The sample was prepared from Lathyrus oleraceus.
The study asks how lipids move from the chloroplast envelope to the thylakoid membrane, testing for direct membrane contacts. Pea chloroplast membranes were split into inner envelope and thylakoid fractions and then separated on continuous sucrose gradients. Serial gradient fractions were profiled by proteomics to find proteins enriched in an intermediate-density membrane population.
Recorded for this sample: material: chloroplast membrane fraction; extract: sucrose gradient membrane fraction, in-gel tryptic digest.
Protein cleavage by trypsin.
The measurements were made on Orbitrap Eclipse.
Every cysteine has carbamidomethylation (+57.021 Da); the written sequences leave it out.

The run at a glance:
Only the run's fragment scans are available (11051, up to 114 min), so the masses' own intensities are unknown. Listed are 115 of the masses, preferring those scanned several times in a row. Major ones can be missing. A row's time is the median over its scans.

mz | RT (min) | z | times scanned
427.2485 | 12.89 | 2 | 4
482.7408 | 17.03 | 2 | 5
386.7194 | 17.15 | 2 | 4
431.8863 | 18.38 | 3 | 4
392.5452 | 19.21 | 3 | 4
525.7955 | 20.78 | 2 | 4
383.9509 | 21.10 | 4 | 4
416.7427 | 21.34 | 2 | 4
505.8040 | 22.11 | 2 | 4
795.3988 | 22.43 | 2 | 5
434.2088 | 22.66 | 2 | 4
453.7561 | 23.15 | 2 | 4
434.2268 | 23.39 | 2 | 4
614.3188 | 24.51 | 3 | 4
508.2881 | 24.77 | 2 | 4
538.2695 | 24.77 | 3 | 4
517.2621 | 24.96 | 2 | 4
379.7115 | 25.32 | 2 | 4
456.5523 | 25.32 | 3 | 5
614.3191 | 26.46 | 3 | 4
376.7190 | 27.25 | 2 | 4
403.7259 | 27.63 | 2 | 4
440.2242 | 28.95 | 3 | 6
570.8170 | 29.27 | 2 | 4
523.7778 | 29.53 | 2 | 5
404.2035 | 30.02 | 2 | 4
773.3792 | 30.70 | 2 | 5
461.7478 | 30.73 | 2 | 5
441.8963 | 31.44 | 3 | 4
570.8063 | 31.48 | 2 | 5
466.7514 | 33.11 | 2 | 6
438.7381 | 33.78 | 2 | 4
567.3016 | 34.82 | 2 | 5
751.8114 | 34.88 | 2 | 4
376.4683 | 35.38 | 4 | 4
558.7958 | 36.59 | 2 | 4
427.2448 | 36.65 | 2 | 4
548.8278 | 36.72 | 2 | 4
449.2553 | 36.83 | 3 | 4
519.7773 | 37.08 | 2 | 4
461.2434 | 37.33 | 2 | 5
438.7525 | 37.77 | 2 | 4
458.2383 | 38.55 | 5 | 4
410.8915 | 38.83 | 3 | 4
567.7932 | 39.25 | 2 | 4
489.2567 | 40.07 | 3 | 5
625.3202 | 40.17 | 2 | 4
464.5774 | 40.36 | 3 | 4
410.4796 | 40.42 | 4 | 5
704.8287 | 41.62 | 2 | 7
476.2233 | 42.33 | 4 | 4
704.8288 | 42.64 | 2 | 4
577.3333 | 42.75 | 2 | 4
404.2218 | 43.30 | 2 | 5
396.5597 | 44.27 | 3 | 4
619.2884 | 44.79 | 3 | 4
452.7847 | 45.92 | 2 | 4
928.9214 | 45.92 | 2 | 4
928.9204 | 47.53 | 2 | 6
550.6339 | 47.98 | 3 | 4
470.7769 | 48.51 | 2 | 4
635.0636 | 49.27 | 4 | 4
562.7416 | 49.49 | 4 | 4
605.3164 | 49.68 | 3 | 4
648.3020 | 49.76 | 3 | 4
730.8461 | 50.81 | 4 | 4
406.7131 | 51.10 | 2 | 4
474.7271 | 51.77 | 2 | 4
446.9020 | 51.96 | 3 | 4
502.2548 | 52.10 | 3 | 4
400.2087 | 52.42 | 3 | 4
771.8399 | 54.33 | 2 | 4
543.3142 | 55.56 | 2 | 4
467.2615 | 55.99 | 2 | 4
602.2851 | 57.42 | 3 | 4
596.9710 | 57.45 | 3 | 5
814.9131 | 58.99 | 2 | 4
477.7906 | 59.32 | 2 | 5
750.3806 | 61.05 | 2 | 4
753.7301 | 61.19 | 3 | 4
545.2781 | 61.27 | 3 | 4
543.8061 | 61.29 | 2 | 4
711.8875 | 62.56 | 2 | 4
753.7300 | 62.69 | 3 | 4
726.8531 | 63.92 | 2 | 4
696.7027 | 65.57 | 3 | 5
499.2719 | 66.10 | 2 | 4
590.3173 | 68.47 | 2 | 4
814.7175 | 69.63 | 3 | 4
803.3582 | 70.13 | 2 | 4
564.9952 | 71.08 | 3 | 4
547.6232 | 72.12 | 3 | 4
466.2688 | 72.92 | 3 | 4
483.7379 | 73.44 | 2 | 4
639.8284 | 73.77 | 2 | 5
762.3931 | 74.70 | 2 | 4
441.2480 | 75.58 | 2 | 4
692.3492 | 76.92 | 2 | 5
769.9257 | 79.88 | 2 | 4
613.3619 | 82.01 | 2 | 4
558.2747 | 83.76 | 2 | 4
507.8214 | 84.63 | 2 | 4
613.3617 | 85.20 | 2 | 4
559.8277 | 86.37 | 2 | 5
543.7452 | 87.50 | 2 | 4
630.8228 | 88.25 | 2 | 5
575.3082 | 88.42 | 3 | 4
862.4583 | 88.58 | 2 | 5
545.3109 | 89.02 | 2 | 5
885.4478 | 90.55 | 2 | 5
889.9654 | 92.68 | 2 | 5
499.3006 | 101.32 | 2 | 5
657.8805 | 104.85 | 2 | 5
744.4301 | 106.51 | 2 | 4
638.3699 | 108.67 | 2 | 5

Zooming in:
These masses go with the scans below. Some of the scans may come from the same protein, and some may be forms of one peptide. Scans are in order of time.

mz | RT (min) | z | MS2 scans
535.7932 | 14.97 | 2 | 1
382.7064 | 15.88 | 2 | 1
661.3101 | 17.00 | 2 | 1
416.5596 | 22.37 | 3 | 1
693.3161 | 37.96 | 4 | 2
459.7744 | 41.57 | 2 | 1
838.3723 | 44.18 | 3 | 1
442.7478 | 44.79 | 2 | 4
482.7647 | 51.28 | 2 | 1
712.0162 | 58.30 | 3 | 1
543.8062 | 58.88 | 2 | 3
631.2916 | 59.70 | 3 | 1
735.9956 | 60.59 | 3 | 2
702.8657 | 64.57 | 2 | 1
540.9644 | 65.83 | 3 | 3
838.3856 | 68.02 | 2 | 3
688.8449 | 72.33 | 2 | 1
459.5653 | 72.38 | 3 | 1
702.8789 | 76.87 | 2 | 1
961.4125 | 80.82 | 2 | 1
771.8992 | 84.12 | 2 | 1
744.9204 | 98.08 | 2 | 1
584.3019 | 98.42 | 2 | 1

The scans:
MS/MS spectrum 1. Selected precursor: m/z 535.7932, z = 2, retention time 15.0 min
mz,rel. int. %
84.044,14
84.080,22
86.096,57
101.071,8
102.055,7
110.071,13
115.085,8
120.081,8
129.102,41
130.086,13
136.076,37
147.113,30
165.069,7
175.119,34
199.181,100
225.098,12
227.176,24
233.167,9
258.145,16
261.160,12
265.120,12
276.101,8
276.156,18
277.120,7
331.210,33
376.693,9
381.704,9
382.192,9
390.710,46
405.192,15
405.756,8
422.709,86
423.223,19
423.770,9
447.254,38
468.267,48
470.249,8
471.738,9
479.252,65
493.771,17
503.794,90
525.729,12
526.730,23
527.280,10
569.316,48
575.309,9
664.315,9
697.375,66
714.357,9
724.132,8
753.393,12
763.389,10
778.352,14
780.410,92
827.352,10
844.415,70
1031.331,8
Best candidate: LLM(ox)QTHGVR
Posterior probability: 99%
Protein: Uncharacterized protein (KIW84_034204, A0A9D4Y2V5)
Matched peaks: 199.181: a2, 780.410: y7-CH4SO, 503.794: precursor-CH4SO^2+, 422.709: y7^2+, 844.415: y7, 697.375: y6, 479.252: y8^2+, 86.096: imm L/I, 468.267: y4, 569.316: y5, 390.710: y7-CH4SO^2+, 447.254: y8-CH4SO^2+, 175.119: y1, 331.210: y3, 227.176: b2, 276.156: y5-H2O^2+, 84.044: imm Q-NH3, 110.071: imm H, 527.280: precursor-NH3^2+, 470.249: y8-H2O^2+, 101.071: imm Q, 276.101: int(M(ox)Q)

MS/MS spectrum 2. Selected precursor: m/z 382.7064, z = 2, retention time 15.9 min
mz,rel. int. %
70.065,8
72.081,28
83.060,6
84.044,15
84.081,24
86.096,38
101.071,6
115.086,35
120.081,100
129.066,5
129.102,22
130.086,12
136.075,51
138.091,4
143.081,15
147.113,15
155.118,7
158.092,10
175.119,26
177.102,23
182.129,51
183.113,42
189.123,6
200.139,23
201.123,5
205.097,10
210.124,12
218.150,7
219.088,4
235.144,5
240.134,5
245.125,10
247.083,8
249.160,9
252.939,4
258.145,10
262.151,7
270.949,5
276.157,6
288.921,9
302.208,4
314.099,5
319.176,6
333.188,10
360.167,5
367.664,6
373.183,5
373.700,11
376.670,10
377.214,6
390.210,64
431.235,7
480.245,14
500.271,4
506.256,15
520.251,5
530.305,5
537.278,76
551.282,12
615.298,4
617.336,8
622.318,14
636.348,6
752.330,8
Best candidate: QVFGASR
Posterior probability: 99%
Protein: Enoyl reductase (ER) domain-containing protein (KIW84_043701, A0A9D4XEI3)
Matched peaks: 120.081: imm F, 537.278: y5, 390.210: y4, 72.081: imm V, 175.119: y1, 200.139: a2, 177.102: int(FG-CO), 84.044: imm Q-NH3, 210.124: b2-H2O, 373.700: precursor-H2O^2+, 158.092: y1-NH3, 333.188: y3, 205.097: int(FG), 245.125: y2-NH3, 262.151: y2, 101.071: a1, 636.348: y6, 520.251: y5-NH3, 129.066: int(GA), 373.183: y4-NH3

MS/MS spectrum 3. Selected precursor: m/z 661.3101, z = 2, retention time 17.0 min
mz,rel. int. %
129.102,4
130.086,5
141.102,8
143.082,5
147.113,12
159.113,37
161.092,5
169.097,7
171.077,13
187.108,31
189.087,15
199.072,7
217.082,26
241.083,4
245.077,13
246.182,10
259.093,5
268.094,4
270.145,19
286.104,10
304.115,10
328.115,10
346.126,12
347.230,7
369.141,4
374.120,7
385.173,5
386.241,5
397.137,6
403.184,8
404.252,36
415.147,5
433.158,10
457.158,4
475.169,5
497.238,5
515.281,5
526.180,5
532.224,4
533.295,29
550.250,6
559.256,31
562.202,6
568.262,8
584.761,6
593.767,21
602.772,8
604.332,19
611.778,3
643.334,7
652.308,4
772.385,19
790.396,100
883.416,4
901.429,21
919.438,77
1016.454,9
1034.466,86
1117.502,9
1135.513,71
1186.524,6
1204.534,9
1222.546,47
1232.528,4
Best candidate: VSTDEEGAEGTVK
Posterior probability: 99%
Protein: Omega-3 fatty acid desaturase (KIW84_076713, A0A9D4VX86)
Matched peaks: 790.396: y8, 1034.466: y10, 919.438: y9, 1135.513: y11, 1222.546: y12, 159.113: a2, 404.252: y4, 187.108: b2, 559.256: y11-H2O^2+, 533.295: y5, 217.082: int(TD), 901.429: y9-H2O, 604.332: y6, 270.145: b3-H2O, 772.385: y8-H2O, 189.087: int(ST), 171.077: int(ST-H2O), 245.077: int(DE), 346.126: int(TDE), 147.113: y1, 304.115: int(STD), 246.182: y2, 328.115: int(TDE-H2O), 433.158: int(STDE), 286.104: int(STD-H2O), 1016.454: y10-H2O, 1117.502: y11-H2O, 1204.534: y12-H2O, 403.184: b4, 568.262: y11^2+, 602.772: y12-H2O^2+, 374.120: int(DEE), 347.230: y3, 169.097: b2-H2O, 199.072: int(TD-H2O), 259.093: int(EE), 475.169: int(TDEE), 161.092: int(ST-CO), 386.241: y4-H2O, 515.281: y5-H2O, 130.086: y1-NH3, 385.173: b4-H2O, 129.102: y1-H2O, 241.083: int(EE-H2O), 532.224: b5, 652.308: precursor-H2O^2+, 611.778: y12^2+

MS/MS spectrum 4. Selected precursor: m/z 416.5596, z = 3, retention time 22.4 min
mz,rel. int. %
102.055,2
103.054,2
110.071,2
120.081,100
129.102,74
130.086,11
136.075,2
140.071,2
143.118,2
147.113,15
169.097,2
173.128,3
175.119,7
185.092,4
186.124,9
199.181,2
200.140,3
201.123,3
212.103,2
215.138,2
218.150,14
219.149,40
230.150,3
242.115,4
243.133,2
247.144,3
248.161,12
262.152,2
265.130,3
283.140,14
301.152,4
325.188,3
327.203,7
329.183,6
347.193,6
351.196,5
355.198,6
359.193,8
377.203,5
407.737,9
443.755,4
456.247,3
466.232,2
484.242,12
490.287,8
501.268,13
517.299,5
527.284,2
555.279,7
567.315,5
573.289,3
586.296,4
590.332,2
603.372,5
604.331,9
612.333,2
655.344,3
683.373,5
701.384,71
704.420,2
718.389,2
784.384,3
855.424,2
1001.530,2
Best candidate: no reliable match

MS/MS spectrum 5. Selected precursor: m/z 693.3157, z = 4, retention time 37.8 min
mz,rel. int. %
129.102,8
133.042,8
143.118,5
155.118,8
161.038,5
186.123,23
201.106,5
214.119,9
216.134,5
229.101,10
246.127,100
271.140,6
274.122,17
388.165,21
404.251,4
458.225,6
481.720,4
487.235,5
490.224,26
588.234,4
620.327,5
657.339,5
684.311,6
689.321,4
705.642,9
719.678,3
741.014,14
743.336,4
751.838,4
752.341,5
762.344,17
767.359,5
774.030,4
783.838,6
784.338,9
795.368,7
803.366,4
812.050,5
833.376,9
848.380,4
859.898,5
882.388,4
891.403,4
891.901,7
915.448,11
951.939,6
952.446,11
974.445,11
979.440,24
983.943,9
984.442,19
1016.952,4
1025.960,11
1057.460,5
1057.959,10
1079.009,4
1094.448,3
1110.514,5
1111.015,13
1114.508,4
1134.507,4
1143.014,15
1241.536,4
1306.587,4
Best candidate: CINVGLMGQSKPVEM(diox)DPDM(ox)SEKEK
Posterior probability: 25%
Also possible: CINVGLM(diox)GQSKPVEMDPDM(ox)SEKEK, probability 10%
The fragments leave the site open.
Protein: Protein TOC75, chloroplastic (TOC75, Q43715), if the peptide is right
Matched peaks (top candidate): 246.127: a2, 490.224: y8^2+, 979.440: y8, 388.165: b3, 274.122: b2, 915.448: y8-CH4SO, 1057.959: y18^2+ isotope, 129.102: y1-H2O, 133.042: a1, 458.225: y8-CH4SO^2+, 271.140: int(NVG), 487.235: b4, 767.359: y6, 620.327: y5, 1057.460: y18^2+, 657.339: b6, 882.388: y7, 404.251: y3

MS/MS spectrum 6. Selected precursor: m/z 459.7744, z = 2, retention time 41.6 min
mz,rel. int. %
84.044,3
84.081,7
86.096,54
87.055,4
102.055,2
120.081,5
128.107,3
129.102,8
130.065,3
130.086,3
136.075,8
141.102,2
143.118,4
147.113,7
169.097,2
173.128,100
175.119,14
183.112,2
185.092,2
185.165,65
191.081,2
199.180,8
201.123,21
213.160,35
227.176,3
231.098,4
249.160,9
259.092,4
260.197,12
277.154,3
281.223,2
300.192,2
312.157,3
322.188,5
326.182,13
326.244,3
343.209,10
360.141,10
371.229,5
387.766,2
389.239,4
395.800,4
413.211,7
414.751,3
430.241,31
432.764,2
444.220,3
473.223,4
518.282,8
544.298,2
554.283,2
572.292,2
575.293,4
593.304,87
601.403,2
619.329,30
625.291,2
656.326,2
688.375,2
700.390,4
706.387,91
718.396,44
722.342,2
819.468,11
Best candidate: VLIYSPAR
Posterior probability: 99%
Protein: NADH dehydrogenase [ubiquinone] iron-sulfur protein 4, mitochondrial (KIW84_042509, A0A9D4XCQ2)
Matched peaks: 706.387: y6, 593.304: y5, 185.165: a2, 86.096: imm L/I, 213.160: b2, 430.241: y4, 175.119: y1, 326.182: y3-NH3, 819.468: y7, 343.209: y3, 249.160: int(IY-CO), 136.075: imm Y, 199.180: int(LI-CO), 413.211: y4-NH3, 575.293: y5-H2O, 326.244: b3, 227.176: int(LI), 277.154: int(IY), 185.092: int(SP), 169.097: int(PA), 141.102: int(PA-CO), 688.375: y6-H2O
Another precursor seems to contribute: SLVTEEIK/2 at m/z 459.76, with 147.113: y1, 201.123: b2, 260.197: y2, 300.192: b3, 389.239: y3, 518.282: y4, 619.329: y5, 718.396: y6

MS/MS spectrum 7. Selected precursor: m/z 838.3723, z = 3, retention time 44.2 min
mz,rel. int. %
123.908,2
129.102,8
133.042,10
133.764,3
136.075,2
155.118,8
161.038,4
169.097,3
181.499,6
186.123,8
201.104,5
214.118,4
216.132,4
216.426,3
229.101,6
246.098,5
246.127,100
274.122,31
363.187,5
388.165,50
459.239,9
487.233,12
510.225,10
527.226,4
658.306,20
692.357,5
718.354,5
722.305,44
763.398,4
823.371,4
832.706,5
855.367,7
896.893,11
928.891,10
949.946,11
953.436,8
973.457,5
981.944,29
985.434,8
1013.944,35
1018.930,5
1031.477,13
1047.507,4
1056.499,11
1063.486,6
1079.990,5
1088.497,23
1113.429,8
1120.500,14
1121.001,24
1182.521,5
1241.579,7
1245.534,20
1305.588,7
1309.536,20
Best candidate: CINVGLMGQSKPVEM(diox)DPDM(ox)SEK
Posterior probability: 30%
Also possible: CINVGLM(diox)GQSKPVEMDPDM(ox)SEK, probability 5%
The fragments leave the site open.
Protein: Protein TOC75, chloroplastic (TOC75, Q43715), if the peptide is right
Matched peaks (top candidate): 246.127: a2, 388.165: b3, 722.305: y6, 1013.944: y18^2+, 274.122: b2, 981.944: y18-CH4SO^2+, 1121.001: y20^2+ isotope, 1088.497: y20-CH4SO^2+, 658.306: y6-CH4SO, 1120.500: y20^2+, 1031.477: y19-CH4SO^2+, 487.233: b4, 896.893: y16-CH4SO^2+, 928.891: y16^2+, 133.042: a1, 510.225: y4, 459.239: a4, 985.434: y17^2+, 186.123: int(NV-CO), 953.436: y17-CH4SO^2+, 129.102: y1-H2O, 1063.486: y19^2+, 973.457: b9, 832.706: precursor-NH3^3+, 363.187: y3, 214.118: int(NV), 527.226: b5-NH3

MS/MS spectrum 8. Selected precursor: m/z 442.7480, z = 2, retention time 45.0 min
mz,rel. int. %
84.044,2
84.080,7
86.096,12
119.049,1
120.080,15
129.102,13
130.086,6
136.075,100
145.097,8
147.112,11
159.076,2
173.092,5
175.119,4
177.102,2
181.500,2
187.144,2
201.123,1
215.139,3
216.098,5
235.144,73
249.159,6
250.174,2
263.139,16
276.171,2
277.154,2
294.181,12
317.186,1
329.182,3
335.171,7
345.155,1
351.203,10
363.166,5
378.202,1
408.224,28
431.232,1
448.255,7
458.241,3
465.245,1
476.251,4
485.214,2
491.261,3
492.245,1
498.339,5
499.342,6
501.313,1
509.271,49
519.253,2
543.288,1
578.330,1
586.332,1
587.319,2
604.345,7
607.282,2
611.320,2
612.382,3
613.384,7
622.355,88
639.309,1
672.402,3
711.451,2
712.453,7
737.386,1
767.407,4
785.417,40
Best candidate: VYLTGGFK
Posterior probability: 99%
Protein: Cytochrome b6 (petB, D5MAM0)
Matched peaks: 136.075: imm Y, 622.355: y6, 235.144: a2, 509.271: y5, 785.417: y7, 408.224: y4, 263.139: b2, 120.080: imm F, 129.102: y1-H2O, 86.096: imm L/I, 294.181: y2, 147.112: y1, 351.203: y3, 604.345: y6-H2O, 84.080: imm K-NH3, 130.086: y1-NH3, 216.098: int(TGG), 363.166: int(TGGF), 767.407: y7-H2O, 215.139: int(LT), 329.182: int(LTGG), 491.261: y5-H2O, 276.171: y2-H2O, 187.144: int(LT-CO), 277.154: y2-NH3, 159.076: int(TG), 378.202: int(YLT), 492.245: y5-NH3

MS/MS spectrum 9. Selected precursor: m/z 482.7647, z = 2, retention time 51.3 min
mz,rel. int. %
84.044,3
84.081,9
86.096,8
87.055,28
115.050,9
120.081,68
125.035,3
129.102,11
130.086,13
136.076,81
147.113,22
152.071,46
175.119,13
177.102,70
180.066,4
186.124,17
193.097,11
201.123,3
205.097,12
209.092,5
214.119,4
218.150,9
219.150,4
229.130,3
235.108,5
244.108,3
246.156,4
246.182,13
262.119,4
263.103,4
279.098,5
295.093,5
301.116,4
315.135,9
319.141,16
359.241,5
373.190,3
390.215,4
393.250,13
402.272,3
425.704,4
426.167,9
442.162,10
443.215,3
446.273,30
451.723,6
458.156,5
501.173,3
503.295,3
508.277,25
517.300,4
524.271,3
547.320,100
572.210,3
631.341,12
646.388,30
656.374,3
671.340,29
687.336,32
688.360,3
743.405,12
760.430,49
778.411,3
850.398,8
Best candidate: GFNVTSIAR
Posterior probability: 99%
Protein: Divinyl chlorophyllide a 8-vinyl-reductase, chloroplastic (KIW84_015046, A0A9D5H074)
Matched peaks: 547.320: y5, 177.102: a2, 120.081: imm F, 760.430: y7, 446.273: y4, 646.388: y6, 87.055: imm N, 186.124: int(NV-CO), 319.141: b3, 175.119: y1, 205.097: b2, 743.405: y7-NH3, 86.096: imm L/I, 359.241: y3, 246.156: y2, 262.119: int(FN), 214.119: int(NV), 229.130: y2-NH3, 201.123: int(VT)

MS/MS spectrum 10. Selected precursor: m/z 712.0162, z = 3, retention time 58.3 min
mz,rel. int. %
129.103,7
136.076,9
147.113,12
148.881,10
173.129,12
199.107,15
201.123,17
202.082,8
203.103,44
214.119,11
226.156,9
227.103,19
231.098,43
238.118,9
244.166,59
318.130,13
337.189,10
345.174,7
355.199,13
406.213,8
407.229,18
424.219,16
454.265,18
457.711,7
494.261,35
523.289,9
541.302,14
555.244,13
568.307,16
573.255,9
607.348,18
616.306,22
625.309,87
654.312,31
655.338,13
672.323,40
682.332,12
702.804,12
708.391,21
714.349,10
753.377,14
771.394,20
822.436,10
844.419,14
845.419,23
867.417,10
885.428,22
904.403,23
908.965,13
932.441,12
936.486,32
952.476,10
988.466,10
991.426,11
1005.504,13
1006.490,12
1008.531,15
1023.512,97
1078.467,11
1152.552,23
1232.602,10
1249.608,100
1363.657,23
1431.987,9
Best candidate: TESPGTVVNPESNNTISYPK
Posterior probability: 99%
Protein: SLH domain-containing protein (KIW84_012805, A0A9D5BIE7)
Matched peaks: 1249.608: y11, 1023.512: y9, 625.309: y11^2+, 244.166: y2, 203.103: a2, 231.098: b2, 672.323: b7, 494.261: y4, 936.486: y8, 654.312: b7-H2O, 1152.552: y10, 1363.657: y12, 616.306: y11-H2O^2+, 885.428: b9, 708.391: y6, 771.394: b8, 227.103: int(PE), 607.348: y5, 454.265: int(PGTVV), 407.229: y3, 201.123: int(TV), 568.307: int(PGTVVN), 199.107: int(PE-CO), 753.377: b8-H2O, 555.244: b6-H2O, 318.130: b3, 355.199: int(PGTV), 908.965: y17^2+, 1005.504: y9-H2O, 147.113: y1, 1006.490: y9-NH3, 682.332: y12^2+, 173.129: int(TV-CO), 214.119: int(VN), 867.417: b9-H2O, 952.476: y18^2+, 822.436: y7, 573.255: b6, 226.156: y2-H2O, 136.076: imm Y, 202.082: int(SN), 129.103: y1-H2O

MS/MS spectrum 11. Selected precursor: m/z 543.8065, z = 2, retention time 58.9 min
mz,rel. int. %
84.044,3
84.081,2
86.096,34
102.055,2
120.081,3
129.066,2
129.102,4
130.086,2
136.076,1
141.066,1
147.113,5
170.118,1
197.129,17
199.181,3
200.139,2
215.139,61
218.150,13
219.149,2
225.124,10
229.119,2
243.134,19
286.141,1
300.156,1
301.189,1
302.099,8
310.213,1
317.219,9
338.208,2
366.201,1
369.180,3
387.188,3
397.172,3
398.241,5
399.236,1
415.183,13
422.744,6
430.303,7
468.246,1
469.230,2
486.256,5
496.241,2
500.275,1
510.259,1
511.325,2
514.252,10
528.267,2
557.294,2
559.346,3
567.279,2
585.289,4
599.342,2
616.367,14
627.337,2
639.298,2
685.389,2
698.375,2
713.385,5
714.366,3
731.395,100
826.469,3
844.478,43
Best candidate: ELLN(deam)GELVAK
Posterior probability: 99%
Protein: Photosystem I reaction center subunit III (KIW84_014646, A0A9D5BNZ7)
Matched peaks: 731.395: y7, 215.139: a2, 844.478: y8, 86.096: imm L/I, 243.134: b2, 616.367: y6, 415.183: int(LN(deam)GE), 218.150: y2, 225.124: b2-H2O, 317.219: y3, 302.099: int(N(deam)GE), 430.303: y4, 422.744: y8^2+, 147.113: y1, 713.385: y7-H2O, 129.102: y1-H2O, 714.366: y7-NH3, 84.044: imm E-H2O, 559.346: y5, 826.469: y8-H2O, 102.055: a1, 130.086: y1-NH3, 599.342: y6-NH3, 639.298: b6-H2O, 338.208: b3-H2O, 84.081: imm K-NH3, 528.267: b5, 200.139: y2-H2O, 229.119: int(LN(deam)), 500.275: a5, 366.201: y7^2+, 286.141: int(LN(deam)G), 300.156: int(GEL), 510.259: b5-H2O

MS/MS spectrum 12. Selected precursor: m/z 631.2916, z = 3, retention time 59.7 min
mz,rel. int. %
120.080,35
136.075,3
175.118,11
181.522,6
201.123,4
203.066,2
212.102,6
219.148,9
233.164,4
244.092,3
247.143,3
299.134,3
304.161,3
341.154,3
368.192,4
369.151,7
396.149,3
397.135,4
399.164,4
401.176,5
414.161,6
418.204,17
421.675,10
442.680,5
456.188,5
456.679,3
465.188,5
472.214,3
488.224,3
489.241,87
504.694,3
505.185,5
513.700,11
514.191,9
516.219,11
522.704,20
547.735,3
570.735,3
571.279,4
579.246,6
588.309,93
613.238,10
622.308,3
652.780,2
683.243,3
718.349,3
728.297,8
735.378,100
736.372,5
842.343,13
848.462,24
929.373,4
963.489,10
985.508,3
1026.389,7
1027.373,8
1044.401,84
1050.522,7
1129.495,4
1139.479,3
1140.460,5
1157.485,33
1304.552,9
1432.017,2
Best candidate: SGSHFDPNSDLFVANER
Posterior probability: 99%
Protein: Omega-3 fatty acid desaturase (KIW84_076713, A0A9D4VX86)
Matched peaks: 735.378: y6, 588.309: y5, 489.241: y4, 1044.401: b10, 120.080: imm F, 1157.485: b11, 848.462: y7, 522.704: b10^2+, 418.204: y3, 842.343: b8, 516.219: b5, 175.118: y1, 513.700: b10-H2O^2+, 963.489: y8, 613.238: b6-H2O, 421.675: b8^2+, 219.148: int(FV-CO), 514.191: b10-NH3^2+, 1304.552: b12, 1027.373: b10-NH3, 728.297: b7, 369.151: b4, 1050.522: y9, 1026.389: b10-H2O, 579.246: b11^2+, 414.161: int(DPNS), 212.102: int(PN), 465.188: b9^2+, 456.188: b9-H2O^2+, 401.176: y3-NH3, 1140.460: b11-NH3, 1129.495: a11, 929.373: b9, 368.192: y6^2+, 571.279: y5-NH3, 247.143: int(FV), 304.161: y2, 488.224: a5, 341.154: a4, 472.214: y4-NH3, 1139.479: b11-H2O, 622.308: y11-H2O^2+, 570.735: b11-NH3^2+, 244.092: int(NE), 299.134: int(PNS), 718.349: y6-NH3, 456.679: b9-NH3^2+, 652.780: b12^2+, 203.066: int(SD)

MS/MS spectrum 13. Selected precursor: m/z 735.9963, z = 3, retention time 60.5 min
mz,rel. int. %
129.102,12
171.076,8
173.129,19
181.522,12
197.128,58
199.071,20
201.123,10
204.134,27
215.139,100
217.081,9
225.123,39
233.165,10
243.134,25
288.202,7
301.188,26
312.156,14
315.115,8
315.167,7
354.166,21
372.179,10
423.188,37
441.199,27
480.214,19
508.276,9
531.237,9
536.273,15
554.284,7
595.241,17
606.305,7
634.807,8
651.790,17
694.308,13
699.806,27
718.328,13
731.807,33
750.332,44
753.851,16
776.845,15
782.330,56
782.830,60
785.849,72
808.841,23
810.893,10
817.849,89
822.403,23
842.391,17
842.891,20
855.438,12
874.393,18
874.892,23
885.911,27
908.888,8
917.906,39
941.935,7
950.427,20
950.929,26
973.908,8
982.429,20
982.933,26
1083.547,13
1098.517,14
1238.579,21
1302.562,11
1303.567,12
Best candidate: ELESLATCGM(ox)FEKVDM(ox)EGK
Posterior probability: 99%
Protein: Protein TOC75, chloroplastic (TOC75, Q43715)
Matched peaks: 215.139: a2, 817.849: y14^2+, 785.849: y14-CH4SO^2+, 782.830: y13^2+ isotope, 782.330: y13^2+, 750.332: y13-CH4SO^2+, 917.906: y16^2+, 225.123: b2-H2O, 731.807: y12^2+, 699.806: y12-CH4SO^2+, 204.134: y2, 885.911: y16-CH4SO^2+, 441.199: b4-H2O, 982.933: y17^2+ isotope, 950.929: y17-CH4SO^2+ isotope, 243.134: b2, 808.841: y14-H2O^2+, 822.403: y7, 874.892: y15^2+ isotope, 354.166: b3-H2O, 1238.579: y11-CH4SO, 199.071: int(ES-H2O), 842.891: y15-CH4SO^2+ isotope, 950.427: y17-CH4SO^2+, 982.429: y17^2+, 480.214: y4, 173.129: int(SL-CO), 874.393: y15^2+, 842.391: y15-CH4SO^2+, 595.241: y5, 651.790: y11^2+, 1098.517: y9, 694.308: y6, 1303.567: y11 isotope, 129.102: y1-H2O, 1302.562: y11, 201.123: int(SL), 372.179: b3, 217.081: int(ES), 973.908: y17-NH3^2+, 554.284: b5-H2O, 315.167: y3-H2O

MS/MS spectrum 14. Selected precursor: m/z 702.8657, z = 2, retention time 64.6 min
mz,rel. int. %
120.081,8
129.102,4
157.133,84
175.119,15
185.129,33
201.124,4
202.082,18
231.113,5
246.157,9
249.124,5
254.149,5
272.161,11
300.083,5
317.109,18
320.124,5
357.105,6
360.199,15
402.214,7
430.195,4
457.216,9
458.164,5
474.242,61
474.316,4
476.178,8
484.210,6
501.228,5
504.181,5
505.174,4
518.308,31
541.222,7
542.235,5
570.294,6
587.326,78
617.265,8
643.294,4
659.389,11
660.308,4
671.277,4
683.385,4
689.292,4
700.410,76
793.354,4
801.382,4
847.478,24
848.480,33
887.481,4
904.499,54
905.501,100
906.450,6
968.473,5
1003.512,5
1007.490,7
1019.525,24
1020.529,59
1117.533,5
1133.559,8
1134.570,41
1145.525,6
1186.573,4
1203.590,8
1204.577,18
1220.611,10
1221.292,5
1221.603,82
Best candidate: ALSNDGFLLNNAR
Posterior probability: 99%
Protein: DUF1990 domain-containing protein (KIW84_043125, A0A9D5AU14)
Matched peaks: 157.133: a2, 587.326: y5, 700.410: y6, 474.242: y4, 904.499: y8, 185.129: b2, 847.478: y7, 1019.525: y9, 317.109: int(SND), 202.082: int(SN), 175.119: y1, 360.199: y3, 272.161: b3, 1220.611: y11, 457.216: y4-NH3, 246.157: y2, 120.081: imm F, 541.222: b6-NH3, 501.228: b5, 254.149: b3-H2O, 320.124: int(DGF), 887.481: y8-NH3, 201.124: int(LS), 683.385: y6-NH3, 430.195: int(LSND), 801.382: b8-NH3

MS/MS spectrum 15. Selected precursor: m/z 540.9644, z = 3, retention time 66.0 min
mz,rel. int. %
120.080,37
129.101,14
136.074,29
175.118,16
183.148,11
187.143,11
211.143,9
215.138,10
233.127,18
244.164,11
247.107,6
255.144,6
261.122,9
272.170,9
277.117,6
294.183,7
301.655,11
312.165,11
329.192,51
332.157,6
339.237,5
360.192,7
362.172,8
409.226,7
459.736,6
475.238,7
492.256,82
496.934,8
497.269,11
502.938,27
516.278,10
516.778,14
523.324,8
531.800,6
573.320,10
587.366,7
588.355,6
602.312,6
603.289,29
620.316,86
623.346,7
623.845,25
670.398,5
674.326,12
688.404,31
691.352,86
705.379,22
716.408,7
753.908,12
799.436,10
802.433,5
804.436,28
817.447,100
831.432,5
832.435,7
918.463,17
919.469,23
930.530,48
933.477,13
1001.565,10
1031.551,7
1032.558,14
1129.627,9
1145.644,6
Best candidate: KPLTTFELAQYGPR
Posterior probability: 99%
Protein: Tocopherol cyclase (KIW84_050747, A0A9D5ACW0)
Matched peaks: 817.447: b7, 620.316: y5, 691.352: y6, 492.256: y4, 329.192: y3, 930.530: b8, 120.080: imm F, 688.404: b6, 603.289: y5-NH3, 136.074: imm Y, 804.436: y7, 175.118: y1, 933.477: y8, 674.326: y6-NH3, 183.148: int(PL-CO), 187.143: int(LT-CO), 312.165: y3-NH3, 215.138: int(LT), 1001.565: b9, 799.436: b7-H2O, 272.170: y2, 1129.627: b10, 211.143: int(PL), 523.324: b5-H2O, 409.226: b7^2+, 255.144: y2-NH3, 277.117: int(FE), 670.398: b6-H2O, 339.237: b3

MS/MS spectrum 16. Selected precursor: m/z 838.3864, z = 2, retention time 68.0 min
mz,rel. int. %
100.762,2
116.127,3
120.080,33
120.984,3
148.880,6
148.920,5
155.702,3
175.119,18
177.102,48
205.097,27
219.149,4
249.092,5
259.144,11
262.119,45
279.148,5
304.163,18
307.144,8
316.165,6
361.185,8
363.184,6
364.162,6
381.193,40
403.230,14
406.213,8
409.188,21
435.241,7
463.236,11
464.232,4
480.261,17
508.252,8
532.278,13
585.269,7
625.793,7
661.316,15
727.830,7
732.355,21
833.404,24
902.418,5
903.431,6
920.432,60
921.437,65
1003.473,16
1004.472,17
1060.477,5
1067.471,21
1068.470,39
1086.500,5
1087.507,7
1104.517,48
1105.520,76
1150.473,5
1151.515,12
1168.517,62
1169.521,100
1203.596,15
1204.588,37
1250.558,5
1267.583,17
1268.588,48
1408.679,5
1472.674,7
Best candidate: GFGFVTM(ox)STAEEVER
Posterior probability: 99%
Protein: RNA-binding protein cp31b (KIW84_041942, A0A9D4XEC0)
Matched peaks: 921.437: y8 isotope, 1168.517: y10, 920.432: y8, 177.102: a2, 1104.517: y10-CH4SO, 262.119: b3, 381.193: a4, 120.080: imm F, 205.097: b2, 833.404: y7, 732.355: y6, 1067.471: y9, 409.188: b4, 304.163: y2, 175.119: y1, 480.261: a5, 1267.583: y11, 1004.472: y9-CH4SO isotope, 1003.473: y9-CH4SO, 661.316: y5, 403.230: y3, 532.278: y4, 508.252: b5, 727.830: y13-NH3^2+, 1250.558: y11-NH3, 902.418: y8-H2O, 249.092: int(TM(ox))

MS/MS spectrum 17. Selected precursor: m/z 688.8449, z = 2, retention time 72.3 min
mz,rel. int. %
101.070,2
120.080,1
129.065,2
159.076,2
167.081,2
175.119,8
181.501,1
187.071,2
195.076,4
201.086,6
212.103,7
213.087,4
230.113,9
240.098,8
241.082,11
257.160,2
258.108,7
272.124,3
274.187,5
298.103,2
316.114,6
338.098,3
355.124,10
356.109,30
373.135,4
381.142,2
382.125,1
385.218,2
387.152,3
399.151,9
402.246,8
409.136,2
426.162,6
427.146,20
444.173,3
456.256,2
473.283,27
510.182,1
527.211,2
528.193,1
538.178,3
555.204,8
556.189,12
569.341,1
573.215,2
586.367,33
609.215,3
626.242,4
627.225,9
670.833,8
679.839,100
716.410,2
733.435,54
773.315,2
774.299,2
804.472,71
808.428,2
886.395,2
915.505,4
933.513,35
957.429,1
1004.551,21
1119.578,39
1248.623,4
Best candidate: QEDAEAFLAQVR
Posterior probability: 99%
Protein: Protein TIC 22, chloroplastic (TIC22, Q9ZST9)
Matched peaks: 679.839: precursor-H2O^2+, 804.472: y7, 733.435: y6, 1119.578: y10, 933.513: y8, 586.367: y5, 356.109: b3-NH3, 473.283: y4, 1004.551: y9, 427.146: b4-NH3, 556.189: b5-NH3, 241.082: b2-NH3, 355.124: b3-H2O, 627.225: b6-NH3, 230.113: a2, 402.246: y3, 175.119: y1, 240.098: b2-H2O, 555.204: b5-H2O, 258.108: b2, 426.162: b4-H2O, 201.086: int(AE), 316.114: int(EDA), 274.187: y2, 373.135: b3, 1248.623: y11, 626.242: b6-H2O, 915.505: y8-H2O, 272.124: int(AEA), 444.173: b4, 387.152: int(DAEA), 573.215: b5, 773.315: b7-H2O, 456.256: y4-NH3, 774.299: b7-NH3, 886.395: b8-H2O, 101.070: a1, 385.218: y3-NH3, 159.076: int(DA-CO), 716.410: y6-NH3, 257.160: y2-NH3, 298.103: int(EDA-H2O), 187.071: int(DA), 120.080: imm F, 569.341: y5-NH3, 957.429: b9-H2O

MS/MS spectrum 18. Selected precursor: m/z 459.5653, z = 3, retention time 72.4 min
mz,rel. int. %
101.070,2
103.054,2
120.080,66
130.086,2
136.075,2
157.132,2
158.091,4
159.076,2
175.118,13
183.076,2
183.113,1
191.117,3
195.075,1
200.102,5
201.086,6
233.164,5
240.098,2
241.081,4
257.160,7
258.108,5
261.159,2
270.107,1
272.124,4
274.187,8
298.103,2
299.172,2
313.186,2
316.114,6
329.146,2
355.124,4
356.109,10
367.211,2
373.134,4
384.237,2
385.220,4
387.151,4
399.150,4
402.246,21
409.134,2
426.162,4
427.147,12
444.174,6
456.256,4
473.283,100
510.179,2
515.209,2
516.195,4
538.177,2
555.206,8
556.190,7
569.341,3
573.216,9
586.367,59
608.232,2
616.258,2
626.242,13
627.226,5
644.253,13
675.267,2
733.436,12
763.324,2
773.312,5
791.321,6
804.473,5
The same neutral mass as scan 17, at another charge and at about the same time. Recurring here: scan 17's b5, y1, y2, y3, y4, y5, y6 and y7.
Best candidate: QEDAEAFLAQVR
Posterior probability: 99%
Protein: Protein TIC 22, chloroplastic (TIC22, Q9ZST9)
Matched peaks: 473.283: y4, 120.080: imm F, 586.367: y5, 402.246: y3, 644.253: b6, 626.242: b6-H2O, 175.118: y1, 733.436: y6, 427.147: b4-NH3, 356.109: b3-NH3, 573.216: b5, 555.206: b5-H2O, 274.187: y2, 556.190: b5-NH3, 257.160: y2-NH3, 791.321: b7, 316.114: int(EDA), 444.174: b4, 201.086: int(AE), 233.164: int(FL-CO), 258.108: b2, 200.102: int(AQ), 773.312: b7-H2O, 627.226: b6-NH3, 804.473: y7, 456.256: y4-NH3, 373.134: b3, 241.081: b2-NH3, 426.162: b4-H2O, 355.124: b3-H2O, 272.124: int(AEA), 385.220: y3-NH3, 158.091: y1-NH3, 387.151: int(DAEA), 569.341: y5-NH3, 183.076: int(AE-H2O), 313.186: int(LAQ), 240.098: b2-H2O, 763.324: a7, 101.070: a1, 384.237: y3-H2O, 299.172: int(AQV), 298.103: int(EDA-H2O), 616.258: a6, 261.159: int(FL)

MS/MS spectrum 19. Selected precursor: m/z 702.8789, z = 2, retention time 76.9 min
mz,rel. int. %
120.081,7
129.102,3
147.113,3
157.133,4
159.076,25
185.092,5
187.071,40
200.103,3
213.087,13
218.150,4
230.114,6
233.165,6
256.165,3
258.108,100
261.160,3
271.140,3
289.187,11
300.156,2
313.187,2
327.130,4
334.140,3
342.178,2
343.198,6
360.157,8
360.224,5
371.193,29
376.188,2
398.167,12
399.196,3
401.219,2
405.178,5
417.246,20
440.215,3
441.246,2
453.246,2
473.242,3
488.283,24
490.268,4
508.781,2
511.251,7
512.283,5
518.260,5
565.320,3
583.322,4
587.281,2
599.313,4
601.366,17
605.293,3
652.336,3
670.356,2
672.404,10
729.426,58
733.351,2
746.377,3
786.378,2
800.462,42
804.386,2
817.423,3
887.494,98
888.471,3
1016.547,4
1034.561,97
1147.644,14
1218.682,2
Best candidate: DAALFSAGAIAGAAAK
Posterior probability: 99%
Protein: Uncharacterized protein (KIW84_034204, A0A9D4Y2V5)
Matched peaks: 258.108: b3, 887.494: y11, 1034.561: y12, 729.426: y9, 800.462: y10, 187.071: b2, 371.193: b4, 159.076: a2, 488.283: y6, 417.246: y5, 601.366: y7, 1147.644: y13, 289.187: y3, 672.404: y8, 120.081: imm F, 343.198: y4-NH3, 233.165: int(LF-CO), 230.114: a3, 518.260: b5, 360.224: y4, 218.150: y2, 490.268: a5, 1016.547: y12-H2O, 261.160: int(LF), 565.320: y13-H2O^2+, 129.102: y1-H2O, 147.113: y1, 256.165: int(AAL), 271.140: int(AGAA), 200.103: int(AGA), 605.293: b6, 1218.682: y14, 804.386: b9, 508.781: y12-H2O^2+, 313.187: int(AGAI), 733.351: b8, 786.378: b9-H2O, 587.281: b6-H2O

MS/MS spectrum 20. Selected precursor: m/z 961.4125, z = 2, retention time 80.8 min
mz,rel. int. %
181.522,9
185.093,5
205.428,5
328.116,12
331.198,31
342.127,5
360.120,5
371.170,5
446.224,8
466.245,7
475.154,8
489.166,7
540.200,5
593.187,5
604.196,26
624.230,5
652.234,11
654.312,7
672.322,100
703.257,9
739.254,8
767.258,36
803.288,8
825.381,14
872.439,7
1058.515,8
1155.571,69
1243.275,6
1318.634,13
Best candidate: DPDM(ox)EYPWSIPEDPSK
Posterior probability: 99%
Protein: NAD(P)H-quinone oxidoreductase subunit L, chloroplastic (KIW84_072068, A0A9D4ZTW4)
Matched peaks: 672.322: y6, 1155.571: y10, 767.258: b6, 331.198: y3, 604.196: b5, 1318.634: y11, 328.116: b3, 652.234: int(PDM(ox)EY), 703.257: b6-CH4SO, 475.154: b4, 1058.515: y9, 446.224: y4, 654.312: y6-H2O, 872.439: y8, 489.166: int(PDM(ox)E), 371.170: int(PWS), 185.093: a2

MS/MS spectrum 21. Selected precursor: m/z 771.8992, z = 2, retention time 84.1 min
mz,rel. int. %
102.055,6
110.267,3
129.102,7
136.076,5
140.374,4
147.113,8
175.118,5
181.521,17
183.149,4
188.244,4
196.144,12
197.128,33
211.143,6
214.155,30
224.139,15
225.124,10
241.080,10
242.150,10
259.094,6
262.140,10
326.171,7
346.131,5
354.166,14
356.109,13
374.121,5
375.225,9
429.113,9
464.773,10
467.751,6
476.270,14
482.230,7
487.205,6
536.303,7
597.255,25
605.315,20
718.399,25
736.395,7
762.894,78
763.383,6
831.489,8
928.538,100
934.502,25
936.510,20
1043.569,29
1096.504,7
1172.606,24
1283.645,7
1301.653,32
Best candidate: QLEEDPLLETLDK
Posterior probability: 99%
Protein: S1 motif domain-containing protein (KIW84_052914, A0A9D4WRB1)
Matched peaks: 928.538: y8, 762.894: precursor-H2O^2+, 1301.653: y11, 214.155: a2, 1043.569: y9, 718.399: y6, 597.255: b5-H2O, 1172.606: y10, 605.315: y5, 224.139: b2-H2O, 354.166: b3-NH3, 476.270: y4, 356.109: int(EED-H2O), 464.773: y8^2+, 225.124: b2-NH3, 241.080: int(EE-H2O), 242.150: b2, 262.140: y2, 375.225: y3, 831.489: y7, 147.113: y1, 129.102: y1-H2O, 482.230: b4-H2O, 326.171: int(DPL), 1283.645: y11-H2O, 102.055: imm E, 487.205: int(LEED), 763.383: precursor-NH3^2+, 211.143: int(PL), 259.094: int(EE), 374.121: int(EED), 183.149: int(PL-CO)

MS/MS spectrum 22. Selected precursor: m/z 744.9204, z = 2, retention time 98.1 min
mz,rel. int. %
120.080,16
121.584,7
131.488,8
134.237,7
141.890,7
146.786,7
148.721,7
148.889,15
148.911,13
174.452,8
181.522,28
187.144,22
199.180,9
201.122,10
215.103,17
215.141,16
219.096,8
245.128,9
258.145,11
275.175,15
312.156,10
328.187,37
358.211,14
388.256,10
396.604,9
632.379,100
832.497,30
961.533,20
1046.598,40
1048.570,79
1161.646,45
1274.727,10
Best candidate: VDILSESLPFIQK
Posterior probability: 99%
Protein: acetylglutamate kinase (KIW84_050929, A0A9D5AD54)
Matched peaks: 632.379: y5, 1048.570: y9, 1161.646: y10, 328.187: b3, 832.497: y7, 961.533: y8, 215.103: b2, 120.080: imm F, 275.175: y2, 358.211: int(LPF), 258.145: y2-NH3, 1274.727: y11, 201.122: int(LS), 388.256: y3, 245.128: int(PF)

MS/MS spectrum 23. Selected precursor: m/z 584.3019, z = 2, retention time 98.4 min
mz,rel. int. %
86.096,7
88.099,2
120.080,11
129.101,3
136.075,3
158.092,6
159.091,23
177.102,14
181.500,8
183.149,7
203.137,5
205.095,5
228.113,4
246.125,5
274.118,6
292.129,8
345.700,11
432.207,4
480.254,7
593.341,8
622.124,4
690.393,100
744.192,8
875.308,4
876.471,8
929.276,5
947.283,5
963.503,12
Best candidate: GFSWPIAAYR
Posterior probability: 99%
Protein: Photosystem I reaction center subunit III (KIW84_014646, A0A9D5BNZ7)
Matched peaks: 690.393: y6, 159.091: imm W, 177.102: a2, 963.503: y8, 345.700: y6^2+, 120.080: imm F, 593.341: y5, 292.129: b3, 876.471: y7, 480.254: y4, 86.096: imm L/I, 158.092: y1-NH3, 274.118: b3-H2O, 205.095: b2, 136.075: imm Y

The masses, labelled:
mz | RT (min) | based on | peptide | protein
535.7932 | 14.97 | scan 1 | LLM(ox)QTHGVR | Uncharacterized protein (A0A9D4Y2V5)
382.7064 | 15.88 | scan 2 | QVFGASR | Enoyl reductase (ER) domain-containing protein (A0A9D4XEI3)
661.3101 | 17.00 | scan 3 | VSTDEEGAEGTVK | Omega-3 fatty acid desaturase (A0A9D4VX86)
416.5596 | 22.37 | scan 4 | not assigned | -
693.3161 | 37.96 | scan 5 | CINVGLMGQSKPVEM(diox)DPDM(ox)SEKEK (only a guess) | TOC75, if the peptide is right
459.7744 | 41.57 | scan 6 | VLIYSPAR | NADH dehydrogenase [ubiquinone] iron-sulfur protein 4, mitochondrial (A0A9D4XCQ2)
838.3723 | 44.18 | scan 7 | CINVGLMGQSKPVEM(diox)DPDM(ox)SEK (only a guess) | TOC75, if the peptide is right
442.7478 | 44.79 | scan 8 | VYLTGGFK | petB
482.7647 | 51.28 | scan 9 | GFNVTSIAR | Divinyl chlorophyllide a 8-vinyl-reductase, chloroplastic (A0A9D5H074)
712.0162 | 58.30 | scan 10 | TESPGTVVNPESNNTISYPK | SLH domain-containing protein (A0A9D5BIE7)
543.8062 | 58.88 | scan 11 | ELLN(deam)GELVAK | Photosystem I reaction center subunit III (A0A9D5BNZ7)
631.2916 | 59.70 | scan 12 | SGSHFDPNSDLFVANER | Omega-3 fatty acid desaturase (A0A9D4VX86)
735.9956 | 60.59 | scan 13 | ELESLATCGM(ox)FEKVDM(ox)EGK | TOC75
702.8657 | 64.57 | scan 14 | ALSNDGFLLNNAR | DUF1990 domain-containing protein (A0A9D5AU14)
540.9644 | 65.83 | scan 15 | KPLTTFELAQYGPR | Tocopherol cyclase (A0A9D5ACW0)
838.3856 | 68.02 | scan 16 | GFGFVTM(ox)STAEEVER | RNA-binding protein cp31b (A0A9D4XEC0)
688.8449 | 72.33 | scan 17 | QEDAEAFLAQVR | TIC22
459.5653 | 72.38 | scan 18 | QEDAEAFLAQVR | TIC22
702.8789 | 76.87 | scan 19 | DAALFSAGAIAGAAAK | Uncharacterized protein (A0A9D4Y2V5)
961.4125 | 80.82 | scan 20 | DPDM(ox)EYPWSIPEDPSK | NAD(P)H-quinone oxidoreductase subunit L, chloroplastic (A0A9D4ZTW4)
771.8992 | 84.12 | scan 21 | QLEEDPLLETLDK | S1 motif domain-containing protein (A0A9D4WRB1)
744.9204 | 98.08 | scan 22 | VDILSESLPFIQK | acetylglutamate kinase (A0A9D5AD54)
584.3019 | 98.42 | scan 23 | GFSWPIAAYR | Photosystem I reaction center subunit III (A0A9D5BNZ7)

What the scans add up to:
- Scans 1 and 19: 2 peptides of Uncharacterized protein (KIW84_034204, A0A9D4Y2V5). These scans cover residues 108-123 and 134-142 of its 406 residues.
- Scans 3 and 12: 2 peptides of Omega-3 fatty acid desaturase (KIW84_076713, A0A9D4VX86). These scans cover residues 65-77 and 250-266 of its 438 residues.
- Scans 11 and 23: 2 peptides of Photosystem I reaction center subunit III (KIW84_014646, A0A9D5BNZ7). These scans cover residues 236-255 of its 257 residues.